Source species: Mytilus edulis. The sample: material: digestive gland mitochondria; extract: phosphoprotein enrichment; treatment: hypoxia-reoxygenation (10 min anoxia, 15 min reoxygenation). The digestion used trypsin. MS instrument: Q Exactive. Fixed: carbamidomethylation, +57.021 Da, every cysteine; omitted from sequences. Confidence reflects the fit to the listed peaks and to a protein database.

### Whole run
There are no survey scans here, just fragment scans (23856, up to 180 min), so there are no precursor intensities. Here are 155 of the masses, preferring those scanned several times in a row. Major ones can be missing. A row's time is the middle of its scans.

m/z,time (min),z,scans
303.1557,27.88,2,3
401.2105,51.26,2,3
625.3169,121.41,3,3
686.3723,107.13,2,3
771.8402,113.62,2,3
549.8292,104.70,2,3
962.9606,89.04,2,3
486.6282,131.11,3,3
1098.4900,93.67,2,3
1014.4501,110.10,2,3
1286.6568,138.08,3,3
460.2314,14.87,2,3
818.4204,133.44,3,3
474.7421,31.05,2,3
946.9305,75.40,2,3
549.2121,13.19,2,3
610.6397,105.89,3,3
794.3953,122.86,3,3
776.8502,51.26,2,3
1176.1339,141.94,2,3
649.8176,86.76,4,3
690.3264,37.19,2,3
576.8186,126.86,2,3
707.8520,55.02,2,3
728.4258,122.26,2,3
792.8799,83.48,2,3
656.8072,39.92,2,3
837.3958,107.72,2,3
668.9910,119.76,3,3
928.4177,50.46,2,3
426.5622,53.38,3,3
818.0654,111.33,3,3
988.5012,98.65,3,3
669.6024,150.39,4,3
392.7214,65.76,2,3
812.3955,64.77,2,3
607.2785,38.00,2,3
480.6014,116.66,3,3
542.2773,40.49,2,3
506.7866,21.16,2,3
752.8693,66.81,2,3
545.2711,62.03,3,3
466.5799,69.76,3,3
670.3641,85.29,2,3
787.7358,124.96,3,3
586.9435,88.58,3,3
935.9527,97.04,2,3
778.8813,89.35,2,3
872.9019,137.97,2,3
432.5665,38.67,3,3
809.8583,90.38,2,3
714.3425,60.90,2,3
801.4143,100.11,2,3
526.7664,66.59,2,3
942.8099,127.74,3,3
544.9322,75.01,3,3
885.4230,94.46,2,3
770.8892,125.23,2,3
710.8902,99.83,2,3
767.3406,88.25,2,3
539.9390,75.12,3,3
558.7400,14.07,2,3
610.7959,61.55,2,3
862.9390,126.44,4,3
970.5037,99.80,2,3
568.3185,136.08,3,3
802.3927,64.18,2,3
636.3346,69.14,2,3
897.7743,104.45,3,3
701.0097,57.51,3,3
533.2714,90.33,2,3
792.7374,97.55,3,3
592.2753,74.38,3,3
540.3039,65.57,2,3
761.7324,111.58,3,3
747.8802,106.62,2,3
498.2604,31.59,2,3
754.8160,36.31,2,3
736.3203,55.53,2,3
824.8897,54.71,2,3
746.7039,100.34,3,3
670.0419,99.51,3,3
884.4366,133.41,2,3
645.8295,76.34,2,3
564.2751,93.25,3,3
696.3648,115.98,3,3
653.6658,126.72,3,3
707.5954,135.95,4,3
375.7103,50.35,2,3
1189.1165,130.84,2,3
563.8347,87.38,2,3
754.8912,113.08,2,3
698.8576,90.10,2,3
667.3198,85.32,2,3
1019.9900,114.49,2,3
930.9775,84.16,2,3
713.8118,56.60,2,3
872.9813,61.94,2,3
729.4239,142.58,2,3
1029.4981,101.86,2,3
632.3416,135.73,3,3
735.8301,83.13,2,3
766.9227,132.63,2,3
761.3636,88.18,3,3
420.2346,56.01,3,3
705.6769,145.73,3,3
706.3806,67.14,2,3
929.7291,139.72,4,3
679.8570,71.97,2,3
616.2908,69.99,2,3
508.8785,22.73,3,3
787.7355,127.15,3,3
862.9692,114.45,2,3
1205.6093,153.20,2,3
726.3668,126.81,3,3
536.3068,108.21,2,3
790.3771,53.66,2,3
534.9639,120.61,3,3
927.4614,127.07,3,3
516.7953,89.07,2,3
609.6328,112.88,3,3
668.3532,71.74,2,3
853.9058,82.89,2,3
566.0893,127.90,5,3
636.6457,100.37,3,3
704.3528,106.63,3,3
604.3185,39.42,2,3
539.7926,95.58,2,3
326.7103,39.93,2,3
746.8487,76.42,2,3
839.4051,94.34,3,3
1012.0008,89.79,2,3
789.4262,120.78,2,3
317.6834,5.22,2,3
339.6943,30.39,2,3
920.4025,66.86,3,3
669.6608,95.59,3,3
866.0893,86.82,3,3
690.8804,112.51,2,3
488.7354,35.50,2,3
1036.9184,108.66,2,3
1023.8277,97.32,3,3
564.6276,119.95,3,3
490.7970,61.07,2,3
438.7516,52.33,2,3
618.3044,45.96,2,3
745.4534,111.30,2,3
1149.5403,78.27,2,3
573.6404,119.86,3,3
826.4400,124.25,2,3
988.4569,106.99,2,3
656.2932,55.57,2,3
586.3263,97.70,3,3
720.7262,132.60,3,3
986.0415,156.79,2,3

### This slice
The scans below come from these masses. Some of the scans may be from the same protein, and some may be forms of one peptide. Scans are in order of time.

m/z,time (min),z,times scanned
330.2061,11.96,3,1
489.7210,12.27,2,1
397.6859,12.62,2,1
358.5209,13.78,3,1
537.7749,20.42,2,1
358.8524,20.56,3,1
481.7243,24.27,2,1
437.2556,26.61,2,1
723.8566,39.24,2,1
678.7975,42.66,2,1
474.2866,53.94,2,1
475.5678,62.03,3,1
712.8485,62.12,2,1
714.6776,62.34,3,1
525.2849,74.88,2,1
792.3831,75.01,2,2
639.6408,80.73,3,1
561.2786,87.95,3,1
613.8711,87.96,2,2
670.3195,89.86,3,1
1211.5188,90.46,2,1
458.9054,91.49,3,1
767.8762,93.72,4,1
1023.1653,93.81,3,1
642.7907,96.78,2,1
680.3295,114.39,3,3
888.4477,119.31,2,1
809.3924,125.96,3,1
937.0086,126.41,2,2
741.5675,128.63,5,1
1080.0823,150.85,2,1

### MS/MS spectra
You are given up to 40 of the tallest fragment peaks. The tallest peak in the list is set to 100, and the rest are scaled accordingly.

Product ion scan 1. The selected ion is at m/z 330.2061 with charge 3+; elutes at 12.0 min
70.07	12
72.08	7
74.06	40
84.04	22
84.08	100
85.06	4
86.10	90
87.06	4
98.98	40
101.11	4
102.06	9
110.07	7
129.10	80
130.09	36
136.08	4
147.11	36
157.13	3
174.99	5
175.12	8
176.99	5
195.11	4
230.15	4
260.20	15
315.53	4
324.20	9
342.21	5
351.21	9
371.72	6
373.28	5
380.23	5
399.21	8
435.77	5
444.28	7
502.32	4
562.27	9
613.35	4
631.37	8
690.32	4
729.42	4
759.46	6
Potential peptides:
* TKKEELLK, probability 50%
* TKKEEIIK, probability 50%
The I/L forms fit the peaks equally well.
Protein: SNX5_6_32 (MEDL_42952, A0A8S3TJB8)
Ion assignments, taking the likeliest candidate:
y1++: 74.06
immonium E-H2O: 84.04
immonium K-NH3: 84.08
immonium L/I: 86.10
immonium K: 101.11
immonium E: 102.06
y1-H2O+: 129.10
y1-NH3+: 130.09
y1+: 147.11
b2+: 230.15
y2+: 260.20
p-H2O+++: 324.20
y6-NH3++: 371.72
y3+: 373.28
y6++: 380.23
y7-NH3++: 435.77
y7++: 444.28
y4+: 502.32
y5-H2O+: 613.35
y5+: 631.37
b6+: 729.42
y6+: 759.46

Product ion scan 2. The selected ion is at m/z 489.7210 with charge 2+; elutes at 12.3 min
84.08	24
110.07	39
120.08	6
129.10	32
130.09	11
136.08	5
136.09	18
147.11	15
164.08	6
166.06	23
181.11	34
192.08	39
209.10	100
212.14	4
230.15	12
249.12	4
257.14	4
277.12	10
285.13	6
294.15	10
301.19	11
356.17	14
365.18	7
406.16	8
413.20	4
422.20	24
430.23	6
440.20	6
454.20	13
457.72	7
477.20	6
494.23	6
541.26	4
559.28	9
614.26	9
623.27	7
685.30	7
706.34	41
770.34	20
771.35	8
Potential peptides:
* AHFEEAM(+15.99)K, probability 99%
Protein: VCP (MEDL_2453, A0A8S3PZ30)
Ion assignments:
immonium K-NH3: 84.08
immonium H: 110.07
immonium F: 120.08
y1-H2O+: 129.10
y1-NH3+: 130.09
y1+: 147.11
a2+: 181.11
b2+: 209.10
y2-CH4SO+: 230.15
internal HF-CO: 257.14
y2-NH3+: 277.12
internal HF: 285.13
y2+: 294.15
y3-CH4SO+: 301.19
b3+: 356.17
y3+: 365.18
internal FEE: 406.16
y7-CH4SO++: 422.20
y4-CH4SO+: 430.23
y7++: 454.20
p-CH4SO++: 457.72
y4-NH3+: 477.20
y4+: 494.23
y5-CH4SO+: 559.28
b5+: 614.26
y5+: 623.27
b6+: 685.30
y6-CH4SO+: 706.34
y6+: 770.34

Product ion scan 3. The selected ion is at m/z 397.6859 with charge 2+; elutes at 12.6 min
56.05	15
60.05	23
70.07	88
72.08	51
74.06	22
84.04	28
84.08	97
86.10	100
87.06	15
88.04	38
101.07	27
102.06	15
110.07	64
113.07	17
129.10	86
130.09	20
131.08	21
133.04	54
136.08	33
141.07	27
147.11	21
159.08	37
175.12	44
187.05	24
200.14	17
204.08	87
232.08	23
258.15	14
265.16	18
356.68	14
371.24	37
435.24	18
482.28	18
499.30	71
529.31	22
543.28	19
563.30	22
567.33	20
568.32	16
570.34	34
Potential peptides: not identified

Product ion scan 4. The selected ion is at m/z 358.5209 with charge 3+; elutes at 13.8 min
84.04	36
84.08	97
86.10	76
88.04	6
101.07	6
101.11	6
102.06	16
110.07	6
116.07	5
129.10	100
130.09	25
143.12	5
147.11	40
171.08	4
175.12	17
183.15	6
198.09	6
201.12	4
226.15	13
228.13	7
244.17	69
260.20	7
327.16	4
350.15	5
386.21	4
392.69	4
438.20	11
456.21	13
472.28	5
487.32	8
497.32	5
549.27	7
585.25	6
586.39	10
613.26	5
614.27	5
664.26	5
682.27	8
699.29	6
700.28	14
Potential peptides:
* QSKEEDIPK, probability 90%
Protein: Thioredoxin-related transmembrane protein 1,Thioredoxin-related transmembrane protein 4 (MEDL_69172, A0A8S3VL69)
Ion assignments:
immonium E-H2O: 84.04
immonium K-NH3: 84.08
immonium L/I: 86.10
immonium D: 88.04
a1+: 101.07
immonium K: 101.11
immonium E: 102.06
y1-H2O+: 129.10
y1-NH3+: 130.09
y1+: 147.11
b2-H2O+: 198.09
y2-H2O+: 226.15
y2+: 244.17
b3-NH3+: 327.16
b6-H2O++: 350.15
b4-NH3+: 456.21
y4+: 472.28
b5-NH3+: 585.25
b6-H2O+: 699.29
b6-NH3+: 700.28

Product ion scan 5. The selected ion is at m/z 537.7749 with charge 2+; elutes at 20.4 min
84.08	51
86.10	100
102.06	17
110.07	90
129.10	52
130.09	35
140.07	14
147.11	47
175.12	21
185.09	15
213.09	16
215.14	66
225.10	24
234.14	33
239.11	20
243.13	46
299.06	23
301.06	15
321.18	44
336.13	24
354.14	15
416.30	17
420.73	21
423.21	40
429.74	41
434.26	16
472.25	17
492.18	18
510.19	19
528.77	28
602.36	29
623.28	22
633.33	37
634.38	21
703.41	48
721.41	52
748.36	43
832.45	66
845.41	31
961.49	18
Potential peptides:
* ESHSSLLSSK, probability 99%
Protein: Protein NipSnap homolog 1,Protein NipSnap homolog 2,Protein NipSnap (MEDL_18451, A0A8S3R5M2)
Ion assignments:
immonium K-NH3: 84.08
immonium L/I: 86.10
a1+: 102.06
immonium H: 110.07
y1-H2O+: 129.10
y1-NH3+: 130.09
y1+: 147.11
internal SH: 225.10
y2+: 234.14
y3+: 321.18
b3-H2O+: 336.13
b3+: 354.14
y8-H2O++: 420.73
y8++: 429.74
y4+: 434.26
b5-H2O+: 510.19
p-H2O++: 528.77
b6-H2O+: 623.28
y6+: 634.38
y7+: 721.41

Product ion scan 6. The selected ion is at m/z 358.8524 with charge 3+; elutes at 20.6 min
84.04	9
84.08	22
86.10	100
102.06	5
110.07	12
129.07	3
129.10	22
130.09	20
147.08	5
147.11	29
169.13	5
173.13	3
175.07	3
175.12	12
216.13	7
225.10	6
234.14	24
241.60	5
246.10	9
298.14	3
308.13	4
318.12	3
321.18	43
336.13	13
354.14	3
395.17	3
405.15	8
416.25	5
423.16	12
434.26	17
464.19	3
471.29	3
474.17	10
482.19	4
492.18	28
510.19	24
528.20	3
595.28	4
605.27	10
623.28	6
Same neutral mass as scan 5, in a different charge state and at about the same time. The peaks in common include that scan's b3+, y1+, y2+, y3+ and y4+.
Potential peptides:
* ESHSSLLSSK, probability 99%
Protein: Protein NipSnap homolog 1,Protein NipSnap homolog 2,Protein NipSnap (MEDL_18451, A0A8S3R5M2)
Ion assignments:
immonium E-H2O: 84.04
immonium K-NH3: 84.08
immonium L/I: 86.10
a1+: 102.06
immonium H: 110.07
y1-H2O+: 129.10
y1-NH3+: 130.09
internal SS-CO: 147.08
y1+: 147.11
internal SS: 175.07
y2-H2O+: 216.13
internal SH: 225.10
y2+: 234.14
y3+: 321.18
b3-H2O+: 336.13
b3+: 354.14
y4-H2O+: 416.25
b4-H2O+: 423.16
y4+: 434.26
b5-H2O+: 510.19
b5+: 528.20
b6-H2O+: 623.28

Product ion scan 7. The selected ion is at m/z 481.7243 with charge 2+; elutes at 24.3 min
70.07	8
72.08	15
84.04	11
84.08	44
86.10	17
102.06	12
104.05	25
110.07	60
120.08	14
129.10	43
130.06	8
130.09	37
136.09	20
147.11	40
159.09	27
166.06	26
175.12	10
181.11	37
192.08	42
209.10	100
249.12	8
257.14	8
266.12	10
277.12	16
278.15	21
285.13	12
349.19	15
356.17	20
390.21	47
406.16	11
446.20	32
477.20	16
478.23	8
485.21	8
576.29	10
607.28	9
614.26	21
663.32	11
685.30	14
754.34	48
Compared with scan 2, this peptide measures about 15.99 Da lighter. Recurring here: scan 2's b2+, b3+, b5+, b6+ and y1+. Shifted by that mass: scan 2's y2+ to 278.15, y3+ to 349.19, y4+ to 478.23, y5+ to 607.28, y6+ to 754.34.
Potential peptides:
* AHFEEAMK, probability 99%
Protein: VCP (MEDL_2453, A0A8S3PZ30)
Ion assignments:
immonium E-H2O: 84.04
immonium K-NH3: 84.08
immonium E: 102.06
immonium M: 104.05
immonium H: 110.07
immonium F: 120.08
y1-H2O+: 129.10
y1-NH3+: 130.09
y1+: 147.11
a2+: 181.11
b2+: 209.10
internal FE-CO: 249.12
internal HF-CO: 257.14
internal FE: 277.12
y2+: 278.15
internal HF: 285.13
y3+: 349.19
b3+: 356.17
internal FEE: 406.16
y7++: 446.20
internal FEEA: 477.20
y4+: 478.23
b4+: 485.21
y5+: 607.28
b5+: 614.26
b6+: 685.30
y6+: 754.34

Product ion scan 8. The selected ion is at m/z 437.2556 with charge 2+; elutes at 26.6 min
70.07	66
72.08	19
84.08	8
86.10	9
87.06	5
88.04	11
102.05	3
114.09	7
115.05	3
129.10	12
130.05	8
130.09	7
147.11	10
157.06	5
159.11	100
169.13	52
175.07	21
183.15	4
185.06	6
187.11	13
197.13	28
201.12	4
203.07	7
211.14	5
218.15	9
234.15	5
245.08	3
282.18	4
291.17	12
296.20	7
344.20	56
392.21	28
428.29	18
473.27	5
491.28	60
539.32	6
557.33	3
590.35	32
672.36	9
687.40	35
Potential peptides:
* SVPVVTGSK, probability 99%
Protein: Prohibitin (MEDL_50108, A0A8S3U687)
Ion assignments:
immonium P: 70.07
immonium V: 72.08
immonium K-NH3: 84.08
y1-H2O+: 129.10
y1-NH3+: 130.09
y1+: 147.11
a2+: 159.11
internal VP-CO: 169.13
b2+: 187.11
internal VP: 197.13
internal VT: 201.12
y2+: 234.15
y3+: 291.17
internal VPV: 296.20
y7++: 344.20
y4+: 392.21
y5-H2O+: 473.27
y5+: 491.28
y6+: 590.35
y7+: 687.40

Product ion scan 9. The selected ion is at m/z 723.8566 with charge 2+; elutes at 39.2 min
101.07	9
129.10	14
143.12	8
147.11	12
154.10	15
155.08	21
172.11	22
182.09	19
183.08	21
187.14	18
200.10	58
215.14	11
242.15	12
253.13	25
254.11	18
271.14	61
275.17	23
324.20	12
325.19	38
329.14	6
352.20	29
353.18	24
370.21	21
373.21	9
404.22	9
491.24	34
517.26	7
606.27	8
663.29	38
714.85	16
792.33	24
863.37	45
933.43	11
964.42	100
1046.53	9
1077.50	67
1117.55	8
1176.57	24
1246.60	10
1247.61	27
Potential peptides:
* QAAVITAEGDSEGAK, probability 99%
Protein: Prohibitin (MEDL_50108, A0A8S3U687)
Ion assignments:
a1+: 101.07
y1-H2O+: 129.10
y1+: 147.11
a2+: 172.11
b2-H2O+: 182.09
b2-NH3+: 183.08
internal IT-CO: 187.14
b2+: 200.10
internal IT: 215.14
internal AAV: 242.15
b3-H2O+: 253.13
b3-NH3+: 254.11
b3+: 271.14
y3+: 275.17
b4-H2O+: 352.20
b4-NH3+: 353.18
b4+: 370.21
y4+: 404.22
y5+: 491.24
y6+: 606.27
y7+: 663.29
p-H2O++: 714.85
y8+: 792.33
y9+: 863.37
y10+: 964.42
y11+: 1077.50
y12+: 1176.57
y13+: 1247.61

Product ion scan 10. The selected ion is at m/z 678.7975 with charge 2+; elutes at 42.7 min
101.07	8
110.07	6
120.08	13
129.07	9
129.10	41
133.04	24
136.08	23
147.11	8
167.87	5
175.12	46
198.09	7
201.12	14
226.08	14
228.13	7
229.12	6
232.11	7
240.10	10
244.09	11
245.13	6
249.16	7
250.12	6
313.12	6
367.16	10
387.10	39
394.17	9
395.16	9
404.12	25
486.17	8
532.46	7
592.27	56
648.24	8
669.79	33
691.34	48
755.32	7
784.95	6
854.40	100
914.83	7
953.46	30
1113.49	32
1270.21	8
Potential peptides:
* QDCVYVSTNDR, probability 99%
Protein: MRC (MEDL_36099, A0A8S3SPP1)
Ion assignments:
a1+: 101.07
immonium C(cam): 133.04
immonium Y: 136.08
y1+: 175.12
b2-H2O+: 226.08
b2+: 244.09
b3-NH3+: 387.10
b3+: 404.12
b4-NH3+: 486.17
y5+: 592.27
b5-H2O+: 648.24
p-H2O++: 669.79
y6+: 691.34
y7+: 854.40
y8+: 953.46
y9+: 1113.49

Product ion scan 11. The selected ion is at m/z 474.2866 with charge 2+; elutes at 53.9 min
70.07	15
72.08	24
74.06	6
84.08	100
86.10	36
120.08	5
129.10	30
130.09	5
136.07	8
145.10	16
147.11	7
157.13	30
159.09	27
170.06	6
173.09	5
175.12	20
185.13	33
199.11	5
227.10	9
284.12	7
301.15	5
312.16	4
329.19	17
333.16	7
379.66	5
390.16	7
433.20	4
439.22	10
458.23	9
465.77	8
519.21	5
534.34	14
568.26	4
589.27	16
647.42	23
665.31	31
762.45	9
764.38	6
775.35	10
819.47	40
Potential peptides:
* KGDIFIVR, probability 95%
Protein: VCP (MEDL_2453, A0A8S3PZ30)
Ion assignments:
immonium V: 72.08
immonium K-NH3: 84.08
immonium L/I: 86.10
immonium F: 120.08
y1+: 175.12
b4-NH3++: 199.11
b3-NH3+: 284.12
b3+: 301.15
internal GDIF: 433.20
p-NH3++: 465.77
y4+: 534.34
y5+: 647.42
y6+: 762.45
y7+: 819.47
Likely co-fragmented peptide: ALVPEYEK (2+), giving y1+ 147.11, b2+ 185.13, y3+ 439.22, y4+ 568.26, y5+ 665.31, y6+ 764.38

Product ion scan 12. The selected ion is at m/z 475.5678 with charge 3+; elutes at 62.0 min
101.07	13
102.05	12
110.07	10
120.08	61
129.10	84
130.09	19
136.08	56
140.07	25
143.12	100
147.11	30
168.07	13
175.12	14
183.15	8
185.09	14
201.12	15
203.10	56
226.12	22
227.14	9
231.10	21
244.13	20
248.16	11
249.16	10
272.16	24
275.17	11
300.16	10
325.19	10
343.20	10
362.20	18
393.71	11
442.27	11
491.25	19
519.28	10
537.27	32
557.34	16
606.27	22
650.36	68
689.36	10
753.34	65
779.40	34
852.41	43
Potential peptides:
* TEVDKVFDESGAK, probability 99%
Protein: 1-phosphatidylinositol 4,5-bisphosphate phosphodiesterase (MEDL_34141, A0A8S3SHQ6)
Ion assignments:
immonium E: 102.05
immonium F: 120.08
y1-H2O+: 129.10
y1-NH3+: 130.09
y1+: 147.11
y2-NH3+: 201.12
a2+: 203.10
b2+: 231.10
y3+: 275.17
internal VDK: 343.20
y4+: 362.20
internal VDKV: 442.27
y5+: 491.25
y6+: 606.27
y7+: 753.34
y8+: 852.41

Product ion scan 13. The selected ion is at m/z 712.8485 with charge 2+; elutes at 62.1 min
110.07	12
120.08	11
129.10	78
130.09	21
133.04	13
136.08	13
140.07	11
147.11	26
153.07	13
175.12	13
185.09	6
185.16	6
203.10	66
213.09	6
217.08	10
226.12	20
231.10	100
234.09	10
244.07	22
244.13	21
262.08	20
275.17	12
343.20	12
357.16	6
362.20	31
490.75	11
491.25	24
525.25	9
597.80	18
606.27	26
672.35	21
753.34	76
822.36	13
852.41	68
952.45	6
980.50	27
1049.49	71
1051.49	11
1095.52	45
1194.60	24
The same neutral mass as scan 12, at another charge and at about the same time. Shared peaks include that scan's b2+, y1+, y3+, y4+, y5+, y6+, y7+ and y8+.
Potential peptides:
* TEVDKVFDESGAK, probability 99%
Protein: 1-phosphatidylinositol 4,5-bisphosphate phosphodiesterase (MEDL_34141, A0A8S3SHQ6)
Ion assignments:
immonium F: 120.08
y1-H2O+: 129.10
y1-NH3+: 130.09
y1+: 147.11
a2+: 203.10
b2-H2O+: 213.09
internal ES: 217.08
b2+: 231.10
internal DK: 244.13
y3+: 275.17
internal VDK: 343.20
y4+: 362.20
y9++: 490.75
y5+: 491.25
y11++: 597.80
y6+: 606.27
b6+: 672.35
y7+: 753.34
y8+: 852.41
y9+: 980.50
y10+: 1095.52
y11+: 1194.60

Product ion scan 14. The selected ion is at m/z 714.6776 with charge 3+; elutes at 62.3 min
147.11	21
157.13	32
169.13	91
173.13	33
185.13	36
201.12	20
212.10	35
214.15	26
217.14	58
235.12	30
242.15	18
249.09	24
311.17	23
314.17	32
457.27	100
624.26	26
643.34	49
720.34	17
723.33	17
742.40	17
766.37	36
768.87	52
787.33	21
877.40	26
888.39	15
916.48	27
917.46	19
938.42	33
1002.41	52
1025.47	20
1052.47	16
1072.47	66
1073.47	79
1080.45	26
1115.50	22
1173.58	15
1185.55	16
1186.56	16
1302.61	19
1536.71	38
Potential peptides:
* LMTM(+15.99)IPHEQESSVGEPNVK, probability 70%
* LM(+15.99)TMIPHEQESSVGEPNVK, probability 30%
The site of the modification is ambiguous.
Protein: EHD1 (MEDL_62611, A0A8S3UZJ1)
Ion assignments, taking the likeliest candidate:
y1+: 147.11
a2+: 217.14
internal PNV: 311.17
y4+: 457.27
y6+: 643.34
y13++: 720.34
y7+: 742.40
y14++: 768.87
y9+: 916.48
y11+: 1173.58
y12+: 1302.61
y14+: 1536.71

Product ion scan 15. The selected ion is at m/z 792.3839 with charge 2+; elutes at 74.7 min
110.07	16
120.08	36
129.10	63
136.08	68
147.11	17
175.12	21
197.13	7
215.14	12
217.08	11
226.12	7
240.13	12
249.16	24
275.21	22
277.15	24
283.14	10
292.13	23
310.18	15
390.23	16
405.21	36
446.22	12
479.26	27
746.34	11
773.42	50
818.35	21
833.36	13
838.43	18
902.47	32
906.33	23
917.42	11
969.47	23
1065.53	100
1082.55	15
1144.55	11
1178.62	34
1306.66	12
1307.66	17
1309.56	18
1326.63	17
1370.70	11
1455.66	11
Potential peptides:
* KEDELMSFVDDKK, probability 99%
Protein: Thioredoxin-related transmembrane protein 1,Thioredoxin-related transmembrane protein 4 (MEDL_69172, A0A8S3VL69)
Ion assignments:
immonium F: 120.08
y1-H2O+: 129.10
y1+: 147.11
b2-H2O+: 240.13
y2+: 275.21
y3+: 390.23
b6+: 746.34
b7+: 833.36
y7+: 838.43
y8+: 969.47
y9-NH3+: 1065.53
y9+: 1082.55
b11+: 1309.56
y11+: 1326.63
y12+: 1455.66

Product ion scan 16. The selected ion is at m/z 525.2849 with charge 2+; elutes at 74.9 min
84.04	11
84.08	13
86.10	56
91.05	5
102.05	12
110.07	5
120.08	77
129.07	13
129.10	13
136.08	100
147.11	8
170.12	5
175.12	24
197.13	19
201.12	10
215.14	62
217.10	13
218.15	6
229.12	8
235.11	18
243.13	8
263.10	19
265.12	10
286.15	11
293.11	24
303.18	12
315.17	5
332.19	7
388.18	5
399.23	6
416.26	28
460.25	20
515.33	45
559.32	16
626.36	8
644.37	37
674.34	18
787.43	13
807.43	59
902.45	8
Potential peptides:
* EIYEVLQR, probability 99%
Protein: EHD1 (MEDL_62611, A0A8S3UZJ1)
Ion assignments:
immonium E-H2O: 84.04
immonium L/I: 86.10
a1+: 102.05
immonium Y: 136.08
y1+: 175.12
internal EV-CO: 201.12
a2+: 215.14
internal EV: 229.12
b2+: 243.13
internal YE-CO: 265.12
y2-NH3+: 286.15
internal YE: 293.11
y2+: 303.18
b3-H2O+: 388.18
y3-NH3+: 399.23
y3+: 416.26
y4+: 515.33
y5-H2O+: 626.36
y5+: 644.37
y6+: 807.43

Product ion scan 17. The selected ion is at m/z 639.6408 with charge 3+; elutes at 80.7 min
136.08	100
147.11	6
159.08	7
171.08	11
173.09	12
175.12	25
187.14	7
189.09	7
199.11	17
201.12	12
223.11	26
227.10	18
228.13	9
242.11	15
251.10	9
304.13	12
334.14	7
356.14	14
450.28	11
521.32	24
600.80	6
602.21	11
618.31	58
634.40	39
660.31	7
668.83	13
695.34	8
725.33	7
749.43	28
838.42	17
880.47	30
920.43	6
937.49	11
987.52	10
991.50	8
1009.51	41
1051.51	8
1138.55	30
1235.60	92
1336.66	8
Potential peptides:
* ASYSTATPEEMDLAFKR, probability 99%
Protein: Kynurenine/alpha-aminoadipate aminotransferase, mitochondrial (MEDL_25957, A0A8S3RZ12)
Ion assignments:
immonium Y: 136.08
b2+: 159.08
internal ST-H2O: 171.08
internal TA: 173.09
y1+: 175.12
internal ST: 189.09
internal TP: 199.11
internal SY-CO: 223.11
internal PE: 227.10
internal SY: 251.10
b3-H2O+: 304.13
internal PEE: 356.14
y3+: 450.28
y4+: 521.32
y10++: 618.31
y5+: 634.40
y11-NH3++: 660.31
y11++: 668.83
y12-H2O++: 695.34
y6+: 749.43
y7+: 880.47
y8-H2O+: 991.50
y8+: 1009.51
y9+: 1138.55
y10+: 1235.60
y11+: 1336.66

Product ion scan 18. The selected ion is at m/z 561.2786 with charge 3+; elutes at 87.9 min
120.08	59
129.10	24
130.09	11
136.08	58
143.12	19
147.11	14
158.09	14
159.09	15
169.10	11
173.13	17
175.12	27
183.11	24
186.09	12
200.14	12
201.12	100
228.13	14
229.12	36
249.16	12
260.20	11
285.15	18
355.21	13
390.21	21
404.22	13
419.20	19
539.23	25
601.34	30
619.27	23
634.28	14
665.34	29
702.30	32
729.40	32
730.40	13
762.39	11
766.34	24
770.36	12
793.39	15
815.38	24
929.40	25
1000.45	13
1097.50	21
Potential peptides:
* AVVAQFDASEM(+15.99)ITQR, probability 60%
Protein: Prohibitin (MEDL_50108, A0A8S3U687), if the peptide is right
Ion assignments:
immonium F: 120.08
a2+: 143.12
y1-NH3+: 158.09
y1+: 175.12
y3+: 404.22
y6+: 793.39

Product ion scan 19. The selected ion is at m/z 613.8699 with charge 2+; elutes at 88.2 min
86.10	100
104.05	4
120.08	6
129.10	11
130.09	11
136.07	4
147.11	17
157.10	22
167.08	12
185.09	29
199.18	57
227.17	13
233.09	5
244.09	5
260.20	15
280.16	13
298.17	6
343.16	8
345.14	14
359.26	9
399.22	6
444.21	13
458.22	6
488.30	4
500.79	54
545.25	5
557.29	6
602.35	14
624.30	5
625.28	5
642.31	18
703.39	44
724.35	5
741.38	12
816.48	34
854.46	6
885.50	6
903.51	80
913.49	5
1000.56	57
Potential peptides:
* ILPSITNEVLK, probability 99%
Protein: Prohibitin (MEDL_50108, A0A8S3U687)
Ion assignments:
immonium L/I: 86.10
y1-H2O+: 129.10
y1-NH3+: 130.09
y1+: 147.11
internal PS-CO: 157.10
internal PS-H2O: 167.08
internal PS: 185.09
a2+: 199.18
b2+: 227.17
internal NE: 244.09
y2+: 260.20
internal LPS-H2O: 280.16
internal LPS: 298.17
internal NEV: 343.16
internal TNE: 345.14
y3+: 359.26
internal PSIT: 399.22
internal TNEV: 444.21
internal ITNE: 458.22
y4+: 488.30
y9++: 500.79
y5+: 602.35
internal PSITNE: 642.31
y6+: 703.39
y7+: 816.48
y8-H2O+: 885.50
y8+: 903.51
y9+: 1000.56

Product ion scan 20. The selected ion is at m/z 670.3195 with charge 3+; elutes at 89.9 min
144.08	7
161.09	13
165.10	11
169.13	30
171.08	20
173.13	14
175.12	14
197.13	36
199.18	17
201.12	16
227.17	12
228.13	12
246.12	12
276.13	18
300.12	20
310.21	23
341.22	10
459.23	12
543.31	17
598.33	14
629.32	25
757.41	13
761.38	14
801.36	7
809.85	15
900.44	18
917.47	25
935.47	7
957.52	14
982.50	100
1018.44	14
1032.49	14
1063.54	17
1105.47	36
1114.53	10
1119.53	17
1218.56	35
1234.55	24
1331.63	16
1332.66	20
Potential peptides:
* TSEYPVILSFENHCSPK isolated at M+1, probability 85%
Protein: 1-phosphatidylinositol 4,5-bisphosphate phosphodiesterase (MEDL_34141, A0A8S3SHQ6)
Ion assignments:
a2+: 161.09
b2-H2O+: 171.08
b3-H2O+: 300.12
y8+: 1018.44
y9+: 1105.47
y10+: 1218.56
y11+: 1331.63

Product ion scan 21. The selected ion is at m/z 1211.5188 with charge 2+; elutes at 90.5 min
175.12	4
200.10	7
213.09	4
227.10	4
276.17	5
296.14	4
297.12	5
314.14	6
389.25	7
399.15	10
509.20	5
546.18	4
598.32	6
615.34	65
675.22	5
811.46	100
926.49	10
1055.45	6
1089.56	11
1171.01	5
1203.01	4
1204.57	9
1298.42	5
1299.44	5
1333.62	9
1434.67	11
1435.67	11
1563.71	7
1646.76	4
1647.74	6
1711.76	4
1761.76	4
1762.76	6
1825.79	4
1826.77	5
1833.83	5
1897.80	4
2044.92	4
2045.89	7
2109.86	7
Potential peptides:
* QANPDADM(+15.99)ETEDYDPVPEITR, probability 99%
Protein: VCP (MEDL_2453, A0A8S3PZ30)
Ion assignments:
y1+: 175.12
b2+: 200.10
internal PD: 213.09
internal PE: 227.10
y2+: 276.17
b3-H2O+: 296.14
b3-NH3+: 297.12
b3+: 314.14
y3+: 389.25
internal PDAD: 399.15
b5-NH3+: 509.20
internal PDADM(+15.99): 546.18
y5-NH3+: 598.32
y5+: 615.34
internal PDADM(+15.99)E: 675.22
y7+: 811.46
y8+: 926.49
y9+: 1089.56
p-NH3++: 1203.01
y10+: 1204.57
y11+: 1333.62
y12+: 1434.67
y12+ M+1: 1435.67
y13+: 1563.71
y14-CH4SO+: 1646.76

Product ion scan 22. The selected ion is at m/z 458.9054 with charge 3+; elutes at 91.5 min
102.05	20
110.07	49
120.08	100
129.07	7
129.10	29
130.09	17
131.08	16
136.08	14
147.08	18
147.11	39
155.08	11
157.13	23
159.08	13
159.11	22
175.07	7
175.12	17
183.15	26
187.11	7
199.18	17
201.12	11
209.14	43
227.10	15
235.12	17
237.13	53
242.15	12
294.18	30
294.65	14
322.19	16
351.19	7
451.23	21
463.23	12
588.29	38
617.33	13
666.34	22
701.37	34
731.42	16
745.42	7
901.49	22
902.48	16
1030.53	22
Potential peptides:
* TGSVESILHEFR, probability 99%
Protein: PCSK1 (MEDL_2244, A0A8S3PSE8)
Ion assignments:
immonium E: 102.05
immonium H: 110.07
immonium F: 120.08
a2+: 131.08
b2+: 159.08
internal SV-CO: 159.11
y1+: 175.12
internal SV: 187.11
internal SI: 201.12
y4++: 294.65
y2+: 322.19
y5++: 351.19
y3+: 451.23
y4+: 588.29
y5+: 701.37
y7+: 901.49
y8+: 1030.53

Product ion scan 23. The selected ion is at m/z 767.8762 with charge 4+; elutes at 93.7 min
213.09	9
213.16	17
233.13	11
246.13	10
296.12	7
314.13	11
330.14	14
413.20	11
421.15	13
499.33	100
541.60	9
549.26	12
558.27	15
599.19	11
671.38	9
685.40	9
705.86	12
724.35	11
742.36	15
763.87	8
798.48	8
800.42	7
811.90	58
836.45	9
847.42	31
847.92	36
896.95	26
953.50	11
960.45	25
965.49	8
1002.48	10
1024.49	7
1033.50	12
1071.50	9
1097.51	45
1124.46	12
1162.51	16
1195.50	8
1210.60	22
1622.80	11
Potential peptides:
* VIETDPSPYCIVAPDTVIHCEGDPVKR isolated at M+1, probability 99%
Protein: VCP (MEDL_2453, A0A8S3PZ30)
Ion assignments:
internal DP: 213.09
b2+: 213.16
internal TDP-H2O: 296.12
internal TDP: 314.13
internal PDTV: 413.20
internal PYC: 421.15
y4+: 499.33
y14+++: 541.60
y9++: 549.26
b5+: 558.27
y6+: 671.38
y12++: 705.86
b7-H2O+: 724.35
b7+: 742.36
y7+: 800.42
y14++: 811.90
y15++: 847.42
y15++ M+1: 847.92
y16++: 896.95
y17++: 953.50
y8+: 960.45
b9+: 1002.48
y18-H2O++: 1024.49
y18++: 1033.50
y9+: 1097.51
b10+: 1162.51
y10+: 1210.60
y14+: 1622.80

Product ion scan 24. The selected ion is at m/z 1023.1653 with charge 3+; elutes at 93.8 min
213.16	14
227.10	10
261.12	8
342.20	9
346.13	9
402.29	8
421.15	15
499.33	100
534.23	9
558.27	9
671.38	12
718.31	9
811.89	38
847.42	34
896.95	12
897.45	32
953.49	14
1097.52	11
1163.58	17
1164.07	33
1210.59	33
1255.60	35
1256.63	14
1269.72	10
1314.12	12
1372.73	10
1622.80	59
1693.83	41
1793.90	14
Potential peptides:
* VIETDPSPYCIVAPDTVIHCEGDPVKR, probability 99%
Protein: VCP (MEDL_2453, A0A8S3PZ30)
Ion assignments:
b2+: 213.16
internal PY: 261.12
b3+: 342.20
internal ETD: 346.13
y3+: 402.29
internal PYC: 421.15
y4+: 499.33
internal PYCI: 534.23
b5+: 558.27
y6+: 671.38
y14++: 811.89
y15++: 847.42
y16++: 896.95
y17++: 953.49
y9+: 1097.52
y20++: 1163.58
y10+: 1210.59
y22++: 1255.60
y14+: 1622.80
y15+: 1693.83

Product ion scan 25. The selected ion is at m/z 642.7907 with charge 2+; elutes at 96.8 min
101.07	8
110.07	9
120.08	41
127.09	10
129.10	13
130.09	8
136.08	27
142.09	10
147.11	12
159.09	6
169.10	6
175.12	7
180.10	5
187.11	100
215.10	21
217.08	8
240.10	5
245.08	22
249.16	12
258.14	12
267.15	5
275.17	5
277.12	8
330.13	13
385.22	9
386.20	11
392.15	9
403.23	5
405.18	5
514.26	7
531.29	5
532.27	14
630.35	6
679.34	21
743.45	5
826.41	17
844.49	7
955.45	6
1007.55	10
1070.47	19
Potential peptides:
* DVDEFFEQQK, probability 99%
Protein: SNX5_6_32 (MEDL_42952, A0A8S3TJB8)
Ion assignments:
immonium Q: 101.07
immonium F: 120.08
y1-H2O+: 129.10
y1-NH3+: 130.09
y1+: 147.11
a2+: 187.11
b2+: 215.10
internal DE-CO: 217.08
internal DE: 245.08
y2-NH3+: 258.14
y2+: 275.17
internal EF: 277.12
b3+: 330.13
y3-H2O+: 385.22
y3-NH3+: 386.20
internal DEF: 392.15
y3+: 403.23
internal FEQ: 405.18
y4-H2O+: 514.26
y4+: 532.27
y5+: 679.34
y6+: 826.41
y7+: 955.45
y8+: 1070.47

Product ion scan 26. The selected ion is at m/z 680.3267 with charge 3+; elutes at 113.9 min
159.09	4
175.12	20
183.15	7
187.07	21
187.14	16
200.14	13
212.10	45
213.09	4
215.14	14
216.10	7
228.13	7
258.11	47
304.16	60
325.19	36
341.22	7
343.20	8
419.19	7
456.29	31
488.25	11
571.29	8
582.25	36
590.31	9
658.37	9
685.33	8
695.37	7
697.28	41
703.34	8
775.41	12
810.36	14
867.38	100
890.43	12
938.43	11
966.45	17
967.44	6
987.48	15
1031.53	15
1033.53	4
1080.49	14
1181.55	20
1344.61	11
Potential peptides:
* ADALPNIYTNVGLDYDER, probability 99%
Protein: Prohibitin (MEDL_50108, A0A8S3U687)
Ion assignments:
y1+: 175.12
b2+: 187.07
internal NI-CO: 200.14
internal PN: 212.10
internal TN: 216.10
internal NI: 228.13
b3+: 258.11
y2+: 304.16
internal LPN: 325.19
y3+: 419.19
internal PNIY: 488.25
y4+: 582.25
b7+: 695.37
y5+: 697.28
internal PNIYTN: 703.34
y6+: 810.36
y7+: 867.38
y8+: 966.45
y9+: 1080.49
y10+: 1181.55
y11+: 1344.61

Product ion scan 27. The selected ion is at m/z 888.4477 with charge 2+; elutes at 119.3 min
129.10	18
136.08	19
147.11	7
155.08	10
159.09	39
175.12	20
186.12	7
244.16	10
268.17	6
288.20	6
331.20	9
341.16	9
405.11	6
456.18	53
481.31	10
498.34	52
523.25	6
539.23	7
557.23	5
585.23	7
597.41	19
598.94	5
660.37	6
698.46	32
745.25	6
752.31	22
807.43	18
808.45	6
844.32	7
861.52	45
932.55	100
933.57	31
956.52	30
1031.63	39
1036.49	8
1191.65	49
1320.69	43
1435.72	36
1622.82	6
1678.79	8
Potential peptides:
* PGWDECVAYTVPLIR, probability 99%
Protein: Protein NipSnap homolog 1,Protein NipSnap homolog 2,Protein NipSnap (MEDL_18451, A0A8S3R5M2)
Ion assignments:
immonium Y: 136.08
b2+: 155.08
immonium W: 159.09
y1+: 175.12
y2+: 288.20
b3+: 341.16
b4+: 456.18
y4-NH3+: 481.31
y4+: 498.34
a5+: 557.23
b5+: 585.23
y5+: 597.41
y6+: 698.46
b6+: 745.25
b7+: 844.32
y7+: 861.52
y8+: 932.55
y9+: 1031.63
y10+: 1191.65
y11+: 1320.69
y12+: 1435.72

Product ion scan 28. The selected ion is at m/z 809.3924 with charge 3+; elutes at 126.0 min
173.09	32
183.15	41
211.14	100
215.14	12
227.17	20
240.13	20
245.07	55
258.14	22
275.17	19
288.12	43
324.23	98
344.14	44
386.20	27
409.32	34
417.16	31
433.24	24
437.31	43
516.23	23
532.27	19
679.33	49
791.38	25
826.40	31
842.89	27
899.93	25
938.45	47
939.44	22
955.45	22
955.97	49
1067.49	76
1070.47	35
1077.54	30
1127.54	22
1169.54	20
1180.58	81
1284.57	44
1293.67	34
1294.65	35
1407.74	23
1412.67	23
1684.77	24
Against scan 25, the neutral mass is about 1141.59 Da heavier. Shared peaks include scan 25's y2+, y4+, y5+, y6+, y7+ and y8+.
Potential peptides:
* TADEVLLSGQKDVDEFFEQQK, probability 99%
Protein: SNX5_6_32 (MEDL_42952, A0A8S3TJB8)
Ion assignments:
b2+: 173.09
internal LL: 227.17
internal DE: 245.07
y2-NH3+: 258.14
y2+: 275.17
b3+: 288.12
internal DEV: 344.14
y3-NH3+: 386.20
b4+: 417.16
b5+: 516.23
y4+: 532.27
y5+: 679.33
y6+: 826.40
y14++: 842.89
b17-NH3++: 939.44
y7+: 955.45
y16++: 955.97
b19-H2O++: 1067.49
y8+: 1070.47
y19++: 1127.54
y9+: 1169.54
y10+: 1284.57
y11+: 1412.67
y14+: 1684.77
Likely co-fragmented peptide: LPLIIEFTQESAQK (2+), giving b2+ 211.14, b3+ 324.23, y4+ 433.24, b4+ 437.31, y7+ 791.38, y8+ 938.45, y10+ 1180.58

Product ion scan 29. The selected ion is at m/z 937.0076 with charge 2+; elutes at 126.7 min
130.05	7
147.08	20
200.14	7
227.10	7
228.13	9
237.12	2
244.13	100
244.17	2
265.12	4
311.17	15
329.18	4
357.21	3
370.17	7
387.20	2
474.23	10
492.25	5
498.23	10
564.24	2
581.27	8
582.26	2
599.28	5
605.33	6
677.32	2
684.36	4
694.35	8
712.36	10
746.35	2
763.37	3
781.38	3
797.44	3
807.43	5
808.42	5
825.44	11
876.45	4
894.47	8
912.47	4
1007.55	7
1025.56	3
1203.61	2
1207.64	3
Potential peptides:
* NITYLPSGQQTLLSLPQ, probability 99%
Protein: Prohibitin (MEDL_50108, A0A8S3U687)
Ion assignments:
y1-NH3+: 130.05
y1+: 147.08
a2+: 200.14
y2-NH3+: 227.10
b2+: 228.13
internal TY-CO: 237.12
y2+: 244.13
internal TY: 265.12
b3-H2O+: 311.17
b3+: 329.18
y3+: 357.21
internal PSGQ: 370.17
b4-H2O+: 474.23
b4+: 492.25
internal PSGQQ: 498.23
internal PSGQQT: 599.28
b5+: 605.33
b6-H2O+: 684.36

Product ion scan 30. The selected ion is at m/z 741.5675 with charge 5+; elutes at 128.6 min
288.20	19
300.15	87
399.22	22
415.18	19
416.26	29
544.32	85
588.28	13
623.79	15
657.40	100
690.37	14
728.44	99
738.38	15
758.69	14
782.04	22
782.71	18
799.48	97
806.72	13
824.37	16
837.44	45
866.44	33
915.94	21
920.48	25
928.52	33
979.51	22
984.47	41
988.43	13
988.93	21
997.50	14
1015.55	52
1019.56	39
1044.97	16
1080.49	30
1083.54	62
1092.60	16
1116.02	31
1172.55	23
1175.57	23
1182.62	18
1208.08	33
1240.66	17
Potential peptides:
* LADDVDLEQVASETHGHVGADLAALCSEAALQQIR isolated at M+1, probability 90%
Protein: VCP (MEDL_2453, A0A8S3PZ30)
Ion assignments:
y2+: 288.20
b3+: 300.15
b4+: 415.18
y3+: 416.26
y4+: 544.32
y5+: 657.40
y6+: 728.44
b23+++: 782.04
y7+: 799.48
y8+: 928.52
y9+: 1015.55
b21++: 1080.49
b23++: 1172.55
y10+: 1175.57
b24++: 1208.08

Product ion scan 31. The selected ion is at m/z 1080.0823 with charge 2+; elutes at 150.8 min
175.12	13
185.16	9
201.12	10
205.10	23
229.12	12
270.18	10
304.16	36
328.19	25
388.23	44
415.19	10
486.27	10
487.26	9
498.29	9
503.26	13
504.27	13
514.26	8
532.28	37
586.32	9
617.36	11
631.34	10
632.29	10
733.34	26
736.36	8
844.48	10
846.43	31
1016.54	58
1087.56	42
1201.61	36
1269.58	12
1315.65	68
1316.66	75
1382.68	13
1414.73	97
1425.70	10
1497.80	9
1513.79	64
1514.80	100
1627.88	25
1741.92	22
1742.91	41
Potential peptides:
* SLNVTIDMRRTIVNEIER, probability 55%
Ion assignments:
y1+: 175.12
b2+: 201.12
y2+: 304.16
y12-H2O+: 1513.79
y12-NH3+: 1514.80
y13-NH3+: 1627.88
b15+: 1742.91

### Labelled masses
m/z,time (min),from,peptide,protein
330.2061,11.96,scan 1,TKKEELLK (I or L uncertain),SNX5_6_32 (A0A8S3TJB8)
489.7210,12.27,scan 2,AHFEEAM(+15.99)K,VCP (A0A8S3PZ30)
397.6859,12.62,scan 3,unknown,-
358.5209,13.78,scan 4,QSKEEDIPK,"Thioredoxin-related transmembrane protein 1,Thioredoxin-related transmembrane protein 4 (A0A8S3VL69)"
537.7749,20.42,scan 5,ESHSSLLSSK,"Protein NipSnap homolog 1,Protein NipSnap homolog 2,Protein NipSnap (A0A8S3R5M2)"
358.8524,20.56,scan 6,ESHSSLLSSK,"Protein NipSnap homolog 1,Protein NipSnap homolog 2,Protein NipSnap (A0A8S3R5M2)"
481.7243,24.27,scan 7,AHFEEAMK,VCP (A0A8S3PZ30)
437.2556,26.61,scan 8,SVPVVTGSK,Prohibitin (A0A8S3U687)
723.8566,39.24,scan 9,QAAVITAEGDSEGAK,Prohibitin (A0A8S3U687)
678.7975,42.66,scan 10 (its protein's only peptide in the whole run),QDCVYVSTNDR,MRC (A0A8S3SPP1) (rests on one peptide)
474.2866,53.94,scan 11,KGDIFIVR,VCP (A0A8S3PZ30)
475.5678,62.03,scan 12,TEVDKVFDESGAK,"1-phosphatidylinositol 4,5-bisphosphate phosphodiesterase (A0A8S3SHQ6)"
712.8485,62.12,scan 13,TEVDKVFDESGAK,"1-phosphatidylinositol 4,5-bisphosphate phosphodiesterase (A0A8S3SHQ6)"
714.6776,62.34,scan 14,LMTM(+15.99)IPHEQESSVGEPNVK (site uncertain),EHD1 (A0A8S3UZJ1)
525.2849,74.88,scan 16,EIYEVLQR,EHD1 (A0A8S3UZJ1)
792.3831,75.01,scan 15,KEDELMSFVDDKK,"Thioredoxin-related transmembrane protein 1,Thioredoxin-related transmembrane protein 4 (A0A8S3VL69)"
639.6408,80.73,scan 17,ASYSTATPEEMDLAFKR,"Kynurenine/alpha-aminoadipate aminotransferase, mitochondrial (A0A8S3RZ12)"
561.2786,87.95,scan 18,AVVAQFDASEM(+15.99)ITQR (uncertain),"Prohibitin (A0A8S3U687), if the peptide is right"
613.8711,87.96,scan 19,ILPSITNEVLK,Prohibitin (A0A8S3U687)
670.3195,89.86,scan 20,TSEYPVILSFENHCSPK isolated at M+1,"1-phosphatidylinositol 4,5-bisphosphate phosphodiesterase (A0A8S3SHQ6)"
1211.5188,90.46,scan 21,QANPDADM(+15.99)ETEDYDPVPEITR,VCP (A0A8S3PZ30)
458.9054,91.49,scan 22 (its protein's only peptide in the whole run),TGSVESILHEFR,PCSK1 (A0A8S3PSE8) (rests on one peptide)
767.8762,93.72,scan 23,VIETDPSPYCIVAPDTVIHCEGDPVKR isolated at M+1,VCP (A0A8S3PZ30)
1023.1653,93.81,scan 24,VIETDPSPYCIVAPDTVIHCEGDPVKR,VCP (A0A8S3PZ30)
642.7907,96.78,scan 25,DVDEFFEQQK,SNX5_6_32 (A0A8S3TJB8)
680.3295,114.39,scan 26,ADALPNIYTNVGLDYDER,Prohibitin (A0A8S3U687)
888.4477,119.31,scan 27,PGWDECVAYTVPLIR,"Protein NipSnap homolog 1,Protein NipSnap homolog 2,Protein NipSnap (A0A8S3R5M2)"
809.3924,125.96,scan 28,TADEVLLSGQKDVDEFFEQQK,SNX5_6_32 (A0A8S3TJB8)
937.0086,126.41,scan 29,NITYLPSGQQTLLSLPQ,Prohibitin (A0A8S3U687)
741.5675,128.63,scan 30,LADDVDLEQVASETHGHVGADLAALCSEAALQQIR isolated at M+1,VCP (A0A8S3PZ30)
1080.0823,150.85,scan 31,SLNVTIDMRRTIVNEIER (uncertain),-

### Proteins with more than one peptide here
- Scans 1, 25 and 28: 3 peptides of SNX5_6_32 (MEDL_42952, A0A8S3TJB8). These scans cover residues 151-158 and 462-482 of its 674 residues.
- Scans 2, 7, 11, 21, 23, 24 and 30: 5 peptides of VCP (MEDL_2453, A0A8S3PZ30). These scans cover residues 39-46, 56-82, 281-315 and 605-633 of its 695 residues.
- Scans 4 and 15: 2 peptides of Thioredoxin-related transmembrane protein 1,Thioredoxin-related transmembrane protein 4 (MEDL_69172, A0A8S3VL69). These scans cover residues 88-100 and 228-236 of its 254 residues.
- Scans 5, 6 and 27: 2 peptides of Protein NipSnap homolog 1,Protein NipSnap homolog 2,Protein NipSnap (MEDL_18451, A0A8S3R5M2). These scans cover residues 56-65 and 250-264 of its 280 residues.
- Scans 8, 9, 19, 26 and 29: 5 peptides of Prohibitin (MEDL_50108, A0A8S3U687). These scans cover residues 73-81, 98-126, 191-205 and 239-255 of its 255 residues. Scan 18 may belong here too.
- Scans 12, 13 and 20: 2 peptides of 1-phosphatidylinositol 4,5-bisphosphate phosphodiesterase (MEDL_34141, A0A8S3SHQ6). These scans cover residues 227-239 and 406-422 of its 1210 residues.
- Scans 14 and 16: 2 peptides of EHD1 (MEDL_62611, A0A8S3UZJ1). These scans cover residues 298-305 and 354-372 of its 495 residues.